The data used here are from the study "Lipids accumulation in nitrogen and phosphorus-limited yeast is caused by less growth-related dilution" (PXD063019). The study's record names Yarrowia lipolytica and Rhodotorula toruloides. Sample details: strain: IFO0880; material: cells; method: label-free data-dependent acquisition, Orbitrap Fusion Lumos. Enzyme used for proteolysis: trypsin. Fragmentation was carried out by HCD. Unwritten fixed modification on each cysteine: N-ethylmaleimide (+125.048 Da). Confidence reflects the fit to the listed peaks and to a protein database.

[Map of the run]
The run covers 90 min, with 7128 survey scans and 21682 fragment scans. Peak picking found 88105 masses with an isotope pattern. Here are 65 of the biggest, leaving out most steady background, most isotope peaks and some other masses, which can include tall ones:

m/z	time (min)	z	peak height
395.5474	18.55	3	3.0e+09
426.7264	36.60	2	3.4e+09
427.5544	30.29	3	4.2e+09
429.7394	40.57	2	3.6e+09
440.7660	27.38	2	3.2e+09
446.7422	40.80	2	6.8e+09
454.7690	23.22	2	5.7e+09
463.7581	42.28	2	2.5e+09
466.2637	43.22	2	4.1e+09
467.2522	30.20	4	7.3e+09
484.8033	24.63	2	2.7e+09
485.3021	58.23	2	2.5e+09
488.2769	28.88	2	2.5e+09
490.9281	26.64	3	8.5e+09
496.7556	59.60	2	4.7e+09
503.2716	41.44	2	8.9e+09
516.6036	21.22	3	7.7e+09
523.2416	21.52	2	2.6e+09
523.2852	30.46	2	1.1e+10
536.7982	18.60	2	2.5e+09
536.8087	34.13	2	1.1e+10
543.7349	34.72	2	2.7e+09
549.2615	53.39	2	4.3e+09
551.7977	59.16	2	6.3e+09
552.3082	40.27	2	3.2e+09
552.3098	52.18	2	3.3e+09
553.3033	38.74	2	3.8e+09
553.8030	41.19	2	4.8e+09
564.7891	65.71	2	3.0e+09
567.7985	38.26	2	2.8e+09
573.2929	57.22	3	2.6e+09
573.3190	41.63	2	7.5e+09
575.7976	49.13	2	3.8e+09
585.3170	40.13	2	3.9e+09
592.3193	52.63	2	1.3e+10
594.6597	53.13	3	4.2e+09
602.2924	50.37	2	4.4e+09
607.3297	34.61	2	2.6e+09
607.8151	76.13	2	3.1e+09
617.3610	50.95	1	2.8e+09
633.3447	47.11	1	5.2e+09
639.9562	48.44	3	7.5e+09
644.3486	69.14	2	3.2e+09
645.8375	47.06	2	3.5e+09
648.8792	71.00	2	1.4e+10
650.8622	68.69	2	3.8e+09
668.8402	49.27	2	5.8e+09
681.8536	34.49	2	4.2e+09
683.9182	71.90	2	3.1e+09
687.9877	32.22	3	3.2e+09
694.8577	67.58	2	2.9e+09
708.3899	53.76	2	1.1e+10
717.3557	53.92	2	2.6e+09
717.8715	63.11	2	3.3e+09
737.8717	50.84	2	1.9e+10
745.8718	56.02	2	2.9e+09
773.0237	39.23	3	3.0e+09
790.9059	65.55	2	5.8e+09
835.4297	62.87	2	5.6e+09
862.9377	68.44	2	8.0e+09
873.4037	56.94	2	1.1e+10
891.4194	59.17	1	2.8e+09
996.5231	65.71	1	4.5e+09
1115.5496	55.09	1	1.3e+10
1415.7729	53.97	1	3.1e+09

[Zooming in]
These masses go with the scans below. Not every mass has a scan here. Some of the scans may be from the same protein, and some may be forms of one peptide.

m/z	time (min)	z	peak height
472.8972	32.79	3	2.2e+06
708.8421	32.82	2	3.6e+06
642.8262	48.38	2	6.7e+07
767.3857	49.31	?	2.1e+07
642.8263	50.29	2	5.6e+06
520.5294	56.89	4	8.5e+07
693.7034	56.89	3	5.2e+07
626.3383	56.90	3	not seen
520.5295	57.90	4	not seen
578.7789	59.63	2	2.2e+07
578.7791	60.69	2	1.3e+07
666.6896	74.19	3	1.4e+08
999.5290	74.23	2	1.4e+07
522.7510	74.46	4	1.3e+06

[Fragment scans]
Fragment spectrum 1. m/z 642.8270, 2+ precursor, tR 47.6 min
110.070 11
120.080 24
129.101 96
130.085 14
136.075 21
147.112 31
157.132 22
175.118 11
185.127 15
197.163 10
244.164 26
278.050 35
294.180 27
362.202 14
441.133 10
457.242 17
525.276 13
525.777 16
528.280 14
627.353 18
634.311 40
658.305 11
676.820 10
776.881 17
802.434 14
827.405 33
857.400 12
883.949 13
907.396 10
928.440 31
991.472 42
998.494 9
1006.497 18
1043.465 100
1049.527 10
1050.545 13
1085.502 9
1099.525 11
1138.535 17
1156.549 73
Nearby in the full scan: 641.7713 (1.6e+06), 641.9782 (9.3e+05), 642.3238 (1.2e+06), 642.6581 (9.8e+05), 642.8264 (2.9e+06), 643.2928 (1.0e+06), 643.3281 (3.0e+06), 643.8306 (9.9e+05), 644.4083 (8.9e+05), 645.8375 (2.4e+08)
Identified fragments:
| m/z | ion |
|---|---|
| 147.112 | y1 +K |
| 294.180 | y2 +F |
| 457.242 | y3 +Y |
| 528.280 | y4 +A |
| 627.353 | y5 +V |
| 857.400 | y7 +DD |
| 928.440 | y8 +A |
| 1043.465 | y9 +D |
| 1156.549 | y10 +L |
| 658.305 | b6 |
| 991.472 | b9 +VAY |
| 1138.535 | b10 +F |
| 129.101 | y1-H2O |
| 130.085 | y1-NH3 |
| 634.311 | precursor-NH3++ |
| 120.080 | imm F |
| 136.075 | imm Y |
Peptide candidates:
- KLDADDVAYFK | 0.99
Source protein: FAD-binding PCMH-type domain-containing protein (AAT19DRAFT_16643, A0A2T0A3Y0)

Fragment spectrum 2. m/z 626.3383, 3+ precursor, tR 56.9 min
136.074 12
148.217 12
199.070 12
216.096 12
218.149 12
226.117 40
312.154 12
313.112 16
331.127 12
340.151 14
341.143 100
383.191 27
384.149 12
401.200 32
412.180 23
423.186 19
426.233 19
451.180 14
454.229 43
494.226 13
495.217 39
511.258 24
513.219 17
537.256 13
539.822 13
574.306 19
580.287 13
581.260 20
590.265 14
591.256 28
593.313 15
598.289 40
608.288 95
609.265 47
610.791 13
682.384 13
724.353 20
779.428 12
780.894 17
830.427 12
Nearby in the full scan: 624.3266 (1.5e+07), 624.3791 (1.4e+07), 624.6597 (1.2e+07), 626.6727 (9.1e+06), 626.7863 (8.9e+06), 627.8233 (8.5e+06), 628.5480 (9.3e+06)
Identified fragments:
| m/z | ion |
|---|---|
| 218.149 | y2 +AK |
| 539.822 | y10++ |
| 682.384 | y13++ +IGD |
| 779.428 | y15++ +GH |
| 574.306 | y16+++ +Y |
| 593.313 | y17+++ +G |
| 610.791 | b12++ |
| 724.353 | b14++ +IN |
| 780.894 | b15++ +I |
| 830.427 | b16++ +V |
| 136.074 | imm Y |
Peptide candidates:
- VGYGHIGDGNLHINIVAK | 0.85
Source protein: FAD-binding PCMH-type domain-containing protein (AAT19DRAFT_16643, A0A2T0A3Y0)

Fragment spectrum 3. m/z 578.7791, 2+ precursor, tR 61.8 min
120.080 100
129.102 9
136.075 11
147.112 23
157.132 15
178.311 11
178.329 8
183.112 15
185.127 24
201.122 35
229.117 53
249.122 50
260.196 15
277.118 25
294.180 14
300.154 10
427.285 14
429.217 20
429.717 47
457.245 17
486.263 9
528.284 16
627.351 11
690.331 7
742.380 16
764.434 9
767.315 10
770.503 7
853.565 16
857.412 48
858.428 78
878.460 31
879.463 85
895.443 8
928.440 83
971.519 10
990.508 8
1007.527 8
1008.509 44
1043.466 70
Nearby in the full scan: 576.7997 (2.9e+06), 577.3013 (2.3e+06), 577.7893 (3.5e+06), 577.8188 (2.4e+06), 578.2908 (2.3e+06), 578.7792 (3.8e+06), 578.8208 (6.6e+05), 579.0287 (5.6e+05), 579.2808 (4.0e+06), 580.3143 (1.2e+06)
Compared with scan 1, the neutral mass is about 128.10 Da lighter. Shared peaks include that scan's y1, y2, y3, y4, y5, y7, y8 and y9.
Identified fragments:
| m/z | ion |
|---|---|
| 147.112 | y1 +K |
| 294.180 | y2 +F |
| 457.245 | y3 +Y |
| 528.284 | y4 +A |
| 627.351 | y5 +V |
| 742.380 | y6 +D |
| 857.412 | y7 +D |
| 928.440 | y8 +A |
| 1043.466 | y9 +D |
| 229.117 | b2 +LD |
| 300.154 | b3 +A |
| 129.102 | y1-H2O |
| 201.122 | a2 |
| 120.080 | imm F |
| 136.075 | imm Y |
Peptide candidates:
- LDADDVAYFK | 0.99
Source protein: FAD-binding PCMH-type domain-containing protein (AAT19DRAFT_16643, A0A2T0A3Y0)

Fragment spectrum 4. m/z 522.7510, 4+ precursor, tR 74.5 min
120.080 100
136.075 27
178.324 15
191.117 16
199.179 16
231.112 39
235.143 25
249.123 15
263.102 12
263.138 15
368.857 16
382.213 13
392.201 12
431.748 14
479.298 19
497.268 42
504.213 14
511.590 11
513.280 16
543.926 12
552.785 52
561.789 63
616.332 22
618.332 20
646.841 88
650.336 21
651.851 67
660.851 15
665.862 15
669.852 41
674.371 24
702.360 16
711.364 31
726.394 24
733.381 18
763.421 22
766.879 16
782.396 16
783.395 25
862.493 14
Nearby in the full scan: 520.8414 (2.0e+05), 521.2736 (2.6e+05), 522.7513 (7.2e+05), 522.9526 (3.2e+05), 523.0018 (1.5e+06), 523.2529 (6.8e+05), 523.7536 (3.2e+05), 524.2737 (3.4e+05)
Identified fragments:
| m/z | ion |
|---|---|
| 513.280 | y5 |
| 650.336 | y6 +H |
| 763.421 | y7 +L |
| 382.213 | y7++ |
| 862.493 | y8 +V |
| 431.748 | y8++ |
| 497.268 | y9++ +M |
| 561.789 | y10++ +E |
| 618.332 | y11++ +L |
| 646.841 | y12++ +G |
| 711.364 | y13++ +E |
| 552.785 | y10-H2O++ |
| 702.360 | y13-H2O++ |
| 766.879 | y14-NH3++ |
| 249.123 | a2 |
| 263.102 | int(FD) |
| 120.080 | imm F |
Peptide candidates:
- EFFDQEGLEMVLHHTGAK | 0.99
Source protein: FAD-binding PCMH-type domain-containing protein (AAT19DRAFT_16643, A0A2T0A3Y0)

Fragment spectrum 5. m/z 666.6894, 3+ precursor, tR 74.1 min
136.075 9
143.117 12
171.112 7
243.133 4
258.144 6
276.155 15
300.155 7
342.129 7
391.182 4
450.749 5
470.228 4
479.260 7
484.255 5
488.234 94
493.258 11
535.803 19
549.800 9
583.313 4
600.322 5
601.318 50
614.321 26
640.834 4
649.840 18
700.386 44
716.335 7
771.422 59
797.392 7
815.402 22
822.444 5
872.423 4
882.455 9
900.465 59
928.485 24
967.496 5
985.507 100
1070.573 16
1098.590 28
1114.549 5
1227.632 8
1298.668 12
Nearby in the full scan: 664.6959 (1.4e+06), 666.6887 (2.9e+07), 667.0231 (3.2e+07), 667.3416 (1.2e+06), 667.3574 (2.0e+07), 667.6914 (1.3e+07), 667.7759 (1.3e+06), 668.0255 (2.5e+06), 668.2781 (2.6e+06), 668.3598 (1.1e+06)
Identified fragments:
| m/z | ion |
|---|---|
| 276.155 | y2 +EK |
| 391.182 | y3 +D |
| 488.234 | y4 +P |
| 601.318 | y5 +L |
| 700.386 | y6 +V |
| 771.422 | y7 +A |
| 900.465 | y8 +E |
| 1070.573 | y10 +GI |
| 716.335 | b7 |
| 815.402 | b8 +V |
| 928.485 | b9 +L |
| 985.507 | b10 +G |
| 493.258 | b10++ |
| 1098.590 | b11 +I |
| 549.800 | b11++ |
| 1227.632 | b12 +E |
| 614.321 | b12++ |
| 1298.668 | b13 +A |
| 649.840 | b13++ |
| 258.144 | y2-H2O |
| 470.228 | y4-H2O |
| 583.313 | y5-H2O |
| 882.455 | y8-H2O |
| 797.392 | b8-H2O |
| 967.496 | b10-H2O |
| 484.255 | b10-H2O++ |
| 640.834 | b13-H2O++ |
| 143.117 | int(LG-CO) |
| 171.112 | int(LG) |
| 243.133 | int(IE) |
| 300.155 | int(GIE) |
| 342.129 | int(PDE) |
| 136.075 | imm Y |
Peptide candidates:
- YGSLHGTVLGIEAVLPDEK | 0.99
Source protein: FAD-binding PCMH-type domain-containing protein (AAT19DRAFT_16643, A0A2T0A3Y0)

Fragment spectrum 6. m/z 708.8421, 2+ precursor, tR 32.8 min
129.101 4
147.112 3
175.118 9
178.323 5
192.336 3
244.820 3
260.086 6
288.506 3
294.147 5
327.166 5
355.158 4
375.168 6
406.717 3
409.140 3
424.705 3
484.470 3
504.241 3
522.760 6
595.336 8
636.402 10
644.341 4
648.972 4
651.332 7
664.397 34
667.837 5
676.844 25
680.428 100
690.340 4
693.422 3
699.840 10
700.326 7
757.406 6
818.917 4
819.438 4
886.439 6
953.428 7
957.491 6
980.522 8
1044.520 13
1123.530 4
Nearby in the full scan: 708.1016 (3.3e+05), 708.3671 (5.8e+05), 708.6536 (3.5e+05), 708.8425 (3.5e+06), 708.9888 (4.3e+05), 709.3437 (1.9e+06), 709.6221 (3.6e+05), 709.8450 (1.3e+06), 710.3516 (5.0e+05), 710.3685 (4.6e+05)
Identified fragments:
| m/z | ion |
|---|---|
| 147.112 | y1 +K |
| 294.147 | y2 +M[Oxidation] |
| 757.406 | y7 |
| 886.439 | y8 +E |
| 957.491 | y9 +A |
| 1044.520 | y10 +S |
| 522.760 | y10++ |
| 651.332 | y13++ +GSI |
| 260.086 | b3 +DGS |
| 1123.530 | b12 |
| 129.101 | y1-H2O |
| 355.158 | b4-H2O |
| 676.844 | precursor-CH4SO++ |
| 699.840 | precursor-H2O++ |
| 700.326 | precursor-NH3++ |
Peptide candidates:
- DGSISAEHGLGVM[Oxidation]K | 0.99
Source protein: a variant or close relative of FAD-binding PCMH-type domain-containing protein (AAT19DRAFT_16643, A0A2T0A3Y0)

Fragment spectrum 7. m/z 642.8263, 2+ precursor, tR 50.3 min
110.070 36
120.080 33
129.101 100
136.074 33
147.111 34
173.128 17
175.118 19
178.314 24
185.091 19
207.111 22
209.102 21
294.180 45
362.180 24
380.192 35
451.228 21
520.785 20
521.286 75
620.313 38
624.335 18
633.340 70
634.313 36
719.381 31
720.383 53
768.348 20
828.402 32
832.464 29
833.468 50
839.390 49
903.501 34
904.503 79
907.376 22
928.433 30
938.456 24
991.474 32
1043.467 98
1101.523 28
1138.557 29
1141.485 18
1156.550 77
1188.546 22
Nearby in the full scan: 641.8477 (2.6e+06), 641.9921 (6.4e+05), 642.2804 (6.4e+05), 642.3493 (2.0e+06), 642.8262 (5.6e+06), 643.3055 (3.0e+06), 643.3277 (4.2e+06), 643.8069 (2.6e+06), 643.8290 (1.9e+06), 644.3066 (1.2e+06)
Same precursor as scan 1, but 3 min later. Shared peaks include scan 1's b9, b10, y1, y2, y8, y9 and y10.
Identified fragments:
| m/z | ion |
|---|---|
| 147.111 | y1 +K |
| 294.180 | y2 +F |
| 928.433 | y8 |
| 1043.467 | y9 +D |
| 1156.550 | y10 +L |
| 828.402 | b8 |
| 991.474 | b9 +Y |
| 1138.557 | b10 +F |
| 129.101 | y1-H2O |
| 839.390 | y7-H2O |
| 634.313 | precursor-NH3++ |
| 120.080 | imm F |
| 136.074 | imm Y |
Peptide candidates:
- KLDADDVAYFK | 0.99
Source protein: FAD-binding PCMH-type domain-containing protein (AAT19DRAFT_16643, A0A2T0A3Y0)

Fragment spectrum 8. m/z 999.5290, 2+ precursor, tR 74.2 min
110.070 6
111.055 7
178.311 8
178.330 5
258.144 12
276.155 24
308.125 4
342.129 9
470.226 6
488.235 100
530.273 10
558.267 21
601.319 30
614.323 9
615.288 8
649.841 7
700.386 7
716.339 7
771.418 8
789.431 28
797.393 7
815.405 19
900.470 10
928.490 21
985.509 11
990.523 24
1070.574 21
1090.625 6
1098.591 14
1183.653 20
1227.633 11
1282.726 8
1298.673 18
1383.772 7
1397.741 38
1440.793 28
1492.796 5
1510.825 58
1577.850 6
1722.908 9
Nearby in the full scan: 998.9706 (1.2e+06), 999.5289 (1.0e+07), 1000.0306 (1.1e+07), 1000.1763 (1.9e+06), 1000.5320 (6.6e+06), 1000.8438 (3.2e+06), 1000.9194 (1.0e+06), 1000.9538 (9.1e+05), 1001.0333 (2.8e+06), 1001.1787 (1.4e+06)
The same neutral mass as scan 5, in a different charge state and at about the same time. The peaks in common include scan 5's b13++, y2, y4, y5, y6, y7, y8 and y10.
Identified fragments:
| m/z | ion |
|---|---|
| 276.155 | y2 +EK |
| 488.235 | y4 +PD |
| 601.319 | y5 +L |
| 700.386 | y6 +V |
| 771.418 | y7 +A |
| 900.470 | y8 +E |
| 1070.574 | y10 +GI |
| 1183.653 | y11 +L |
| 1282.726 | y12 +V |
| 1383.772 | y13 +T |
| 1440.793 | y14 +G |
| 1577.850 | y15 +H |
| 789.431 | y15++ |
| 308.125 | b3 +YGS |
| 558.267 | b5 +LH |
| 615.288 | b6 +G |
| 716.339 | b7 +T |
| 815.405 | b8 +V |
| 928.490 | b9 +L |
| 985.509 | b10 +G |
| 1098.591 | b11 +I |
| 1227.633 | b12 +E |
| 614.323 | b12++ |
| 1298.673 | b13 +A |
| 649.841 | b13++ |
| 1397.741 | b14 +V |
| 1510.825 | b15 +L |
| 1722.908 | b17 +PD |
| 258.144 | y2-H2O |
| 470.226 | y4-H2O |
| 797.393 | b8-H2O |
| 530.273 | a5 |
| 990.523 | precursor-H2O++ |
| 342.129 | int(PDE) |
| 110.070 | imm H |
Peptide candidates:
- YGSLHGTVLGIEAVLPDEK | 0.99
Source protein: FAD-binding PCMH-type domain-containing protein (AAT19DRAFT_16643, A0A2T0A3Y0)

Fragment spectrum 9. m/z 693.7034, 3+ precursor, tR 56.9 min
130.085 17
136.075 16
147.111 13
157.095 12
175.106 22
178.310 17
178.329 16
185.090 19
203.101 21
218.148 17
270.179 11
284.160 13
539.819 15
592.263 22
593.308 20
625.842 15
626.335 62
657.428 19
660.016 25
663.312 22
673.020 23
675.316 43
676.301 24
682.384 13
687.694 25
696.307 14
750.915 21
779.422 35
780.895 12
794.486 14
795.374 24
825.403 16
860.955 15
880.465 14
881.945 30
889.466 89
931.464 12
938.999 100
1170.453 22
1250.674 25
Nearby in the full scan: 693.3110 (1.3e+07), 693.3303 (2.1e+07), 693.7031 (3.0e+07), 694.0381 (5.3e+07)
Compared with scan 2, this peptide measures about 202.10 Da heavier. The peaks in common include scan 2's y2, y10++, y13++, y15++ and y17+++. Shifted by that mass, divided by the ion's charge: scan 2's b14++ to 825.403 (b16++ here), b15++ to 881.945 (b17++ here).
Identified fragments:
| m/z | ion |
|---|---|
| 147.111 | y1 +K |
| 218.148 | y2 +A |
| 657.428 | y6 |
| 794.486 | y7 +H |
| 539.819 | y10++ +GNL |
| 1250.674 | y12 +GD |
| 625.842 | y12++ |
| 682.384 | y13++ +I |
| 750.915 | y14++ +H |
| 779.422 | y15++ +G |
| 860.955 | y16++ +Y |
| 889.466 | y17++ +G |
| 593.308 | y17+++ |
| 938.999 | y18++ +V |
| 626.335 | y18+++ |
| 660.016 | y19+++ +T |
| 203.101 | b2 +TT |
| 825.403 | b16++ |
| 881.945 | b17++ +I |
| 130.085 | y1-NH3 |
| 880.465 | y17-H2O++ |
| 185.090 | b2-H2O |
| 284.160 | b3-H2O |
| 175.106 | a2 |
| 687.694 | precursor-H2O+++ |
| 157.095 | int(VG) |
| 136.075 | imm Y |
Peptide candidates:
- TTVGYGHIGDGNLHINIVAK | 0.99
Source protein: FAD-binding PCMH-type domain-containing protein (AAT19DRAFT_16643, A0A2T0A3Y0)

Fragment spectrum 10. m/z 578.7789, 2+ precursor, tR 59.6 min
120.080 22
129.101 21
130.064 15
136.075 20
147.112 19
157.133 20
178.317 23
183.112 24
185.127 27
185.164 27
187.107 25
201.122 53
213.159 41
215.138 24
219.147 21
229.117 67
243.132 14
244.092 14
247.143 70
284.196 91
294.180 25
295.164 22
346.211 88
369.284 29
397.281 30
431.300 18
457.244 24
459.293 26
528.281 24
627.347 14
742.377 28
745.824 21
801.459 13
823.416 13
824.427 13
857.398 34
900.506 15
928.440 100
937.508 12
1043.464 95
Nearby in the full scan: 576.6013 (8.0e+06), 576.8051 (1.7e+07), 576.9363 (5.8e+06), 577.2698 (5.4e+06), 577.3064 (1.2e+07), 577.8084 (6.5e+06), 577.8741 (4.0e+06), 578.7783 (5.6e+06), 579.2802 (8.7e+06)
Same precursor as scan 3, but 2 min earlier. Shared peaks include that scan's y2, y3, y4, y5, y6, y7, y8 and y9.
Identified fragments:
| m/z | ion |
|---|---|
| 147.112 | y1 +K |
| 294.180 | y2 +F |
| 457.244 | y3 +Y |
| 528.281 | y4 +A |
| 627.347 | y5 +V |
| 742.377 | y6 +D |
| 857.398 | y7 +D |
| 928.440 | y8 +A |
| 1043.464 | y9 +D |
| 229.117 | b2 +LD |
| 129.101 | y1-H2O |
| 201.122 | a2 |
| 120.080 | imm F |
| 136.075 | imm Y |
Peptide candidates:
- LDADDVAYFK | 0.99
Source protein: FAD-binding PCMH-type domain-containing protein (AAT19DRAFT_16643, A0A2T0A3Y0)

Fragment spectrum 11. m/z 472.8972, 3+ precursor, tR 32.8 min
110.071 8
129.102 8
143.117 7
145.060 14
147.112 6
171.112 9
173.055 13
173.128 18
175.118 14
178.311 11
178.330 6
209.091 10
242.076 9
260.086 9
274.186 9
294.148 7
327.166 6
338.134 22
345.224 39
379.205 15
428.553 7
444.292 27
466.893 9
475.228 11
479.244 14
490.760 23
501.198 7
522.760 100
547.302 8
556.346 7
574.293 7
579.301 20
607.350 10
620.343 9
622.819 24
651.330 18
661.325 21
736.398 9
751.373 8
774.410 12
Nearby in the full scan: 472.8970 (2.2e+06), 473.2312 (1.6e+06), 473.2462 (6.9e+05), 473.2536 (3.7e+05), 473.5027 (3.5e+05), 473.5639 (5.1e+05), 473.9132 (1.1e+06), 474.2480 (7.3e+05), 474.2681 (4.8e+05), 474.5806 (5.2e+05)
Same neutral mass as scan 6, at another charge and at about the same time. Recurring here: that scan's b3, y1, y2, y10++ and y13++.
Identified fragments:
| m/z | ion |
|---|---|
| 147.112 | y1 +K |
| 294.148 | y2 +M[Oxidation] |
| 620.343 | y6 |
| 379.205 | y7++ +H |
| 479.244 | y9++ +AE |
| 522.760 | y10++ +S |
| 579.301 | y11++ +I |
| 622.819 | y12++ +S |
| 651.330 | y13++ +G |
| 173.055 | b2 +DG |
| 260.086 | b3 +S |
| 129.102 | y1-H2O |
| 556.346 | y6-CH4SO |
| 490.760 | y10-CH4SO++ |
| 547.302 | y11-CH4SO++ |
| 242.076 | b3-H2O |
| 145.060 | a2 |
| 466.893 | precursor-H2O+++ |
| 143.117 | int(GL-CO) |
| 171.112 | int(GL) |
| 110.071 | imm H |
Peptide candidates:
- DGSISAEHGLGVM[Oxidation]K | 0.99
Source protein: a variant or close relative of FAD-binding PCMH-type domain-containing protein (AAT19DRAFT_16643, A0A2T0A3Y0)

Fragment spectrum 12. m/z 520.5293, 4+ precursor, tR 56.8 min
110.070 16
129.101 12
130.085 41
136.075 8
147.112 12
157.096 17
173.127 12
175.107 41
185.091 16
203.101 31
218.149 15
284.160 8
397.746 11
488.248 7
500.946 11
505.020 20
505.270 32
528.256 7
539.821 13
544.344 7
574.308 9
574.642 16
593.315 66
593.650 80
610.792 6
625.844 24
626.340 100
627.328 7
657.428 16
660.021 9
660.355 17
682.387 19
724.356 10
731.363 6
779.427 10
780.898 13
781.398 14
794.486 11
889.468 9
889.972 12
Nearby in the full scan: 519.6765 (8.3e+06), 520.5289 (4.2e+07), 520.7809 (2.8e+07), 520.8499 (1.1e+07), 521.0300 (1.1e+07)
The same neutral mass as scan 9, in a different charge state and at about the same time. Recurring here: scan 9's y10++, y12++, y13++, y15++, y17++, y17+++, y18+++ and y19+++.
Identified fragments:
| m/z | ion |
|---|---|
| 147.112 | y1 +K |
| 218.149 | y2 +A |
| 544.344 | y5 +NIV |
| 657.428 | y6 +I |
| 794.486 | y7 +H |
| 397.746 | y7++ |
| 539.821 | y10++ +GNL |
| 625.844 | y12++ +GD |
| 682.387 | y13++ +I |
| 500.946 | y14+++ +H |
| 779.427 | y15++ +G |
| 574.308 | y16+++ +Y |
| 889.468 | y17++ +G |
| 593.315 | y17+++ |
| 626.340 | y18+++ +V |
| 660.021 | y19+++ +T |
| 203.101 | b2 +TT |
| 129.101 | y1-H2O |
| 130.085 | y1-NH3 |
| 185.091 | b2-H2O |
| 284.160 | b3-H2O |
| 175.107 | a2 |
| 157.096 | int(VG) |
| 110.070 | imm H |
| 136.075 | imm Y |
| 574.642 | y16+++ M+1 |
| 593.650 | y17+++ M+1 |
| 660.355 | y19+++ M+1 |
| 889.972 | y17++ M+1 |
Peptide candidates:
- TTVGYGHIGDGNLHINIVAK | 0.99
Source protein: FAD-binding PCMH-type domain-containing protein (AAT19DRAFT_16643, A0A2T0A3Y0)

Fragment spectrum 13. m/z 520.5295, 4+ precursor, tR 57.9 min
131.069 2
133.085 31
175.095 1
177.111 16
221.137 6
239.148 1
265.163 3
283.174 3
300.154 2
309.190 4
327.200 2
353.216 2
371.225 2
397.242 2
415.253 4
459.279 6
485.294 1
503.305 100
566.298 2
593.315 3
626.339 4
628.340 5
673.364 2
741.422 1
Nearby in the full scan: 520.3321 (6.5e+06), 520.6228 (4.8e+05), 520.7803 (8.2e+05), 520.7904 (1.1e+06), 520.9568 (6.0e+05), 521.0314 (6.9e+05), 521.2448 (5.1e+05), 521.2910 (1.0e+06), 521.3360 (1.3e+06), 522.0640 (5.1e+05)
Identified fragments:
| m/z | ion |
|---|---|
| 593.315 | y17+++ |
| 626.339 | y18+++ +V |
Peptide candidates:
- TTVGYGHIGDGNLHINIVAK | 0.60
Source protein: FAD-binding PCMH-type domain-containing protein (AAT19DRAFT_16643, A0A2T0A3Y0), if the peptide is right

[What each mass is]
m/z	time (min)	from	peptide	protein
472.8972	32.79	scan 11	DGSISAEHGLGVM[Oxidation]K	a variant or close relative of FAD-binding PCMH-type domain-containing protein (A0A2T0A3Y0)
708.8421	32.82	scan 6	DGSISAEHGLGVM[Oxidation]K	a variant or close relative of FAD-binding PCMH-type domain-containing protein (A0A2T0A3Y0)
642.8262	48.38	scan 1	KLDADDVAYFK	FAD-binding PCMH-type domain-containing protein (A0A2T0A3Y0)
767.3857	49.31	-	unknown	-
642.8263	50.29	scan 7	KLDADDVAYFK	FAD-binding PCMH-type domain-containing protein (A0A2T0A3Y0)
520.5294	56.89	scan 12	TTVGYGHIGDGNLHINIVAK	FAD-binding PCMH-type domain-containing protein (A0A2T0A3Y0)
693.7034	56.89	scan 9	TTVGYGHIGDGNLHINIVAK	FAD-binding PCMH-type domain-containing protein (A0A2T0A3Y0)
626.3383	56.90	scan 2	VGYGHIGDGNLHINIVAK	FAD-binding PCMH-type domain-containing protein (A0A2T0A3Y0)
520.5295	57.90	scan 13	TTVGYGHIGDGNLHINIVAK (uncertain)	FAD-binding PCMH-type domain-containing protein (A0A2T0A3Y0), if the peptide is right
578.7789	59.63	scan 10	LDADDVAYFK	FAD-binding PCMH-type domain-containing protein (A0A2T0A3Y0)
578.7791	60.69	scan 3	LDADDVAYFK	FAD-binding PCMH-type domain-containing protein (A0A2T0A3Y0)
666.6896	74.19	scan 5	YGSLHGTVLGIEAVLPDEK	FAD-binding PCMH-type domain-containing protein (A0A2T0A3Y0)
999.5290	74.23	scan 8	YGSLHGTVLGIEAVLPDEK	FAD-binding PCMH-type domain-containing protein (A0A2T0A3Y0)
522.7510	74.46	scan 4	EFFDQEGLEMVLHHTGAK	FAD-binding PCMH-type domain-containing protein (A0A2T0A3Y0)

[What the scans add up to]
- Scans 1, 2, 3, 4, 5, 6, 7, 8, 9, 10, 11 and 12: 7 peptides of FAD-binding PCMH-type domain-containing protein (AAT19DRAFT_16643, A0A2T0A3Y0) or of its close relatives. Scan 13 may belong here too.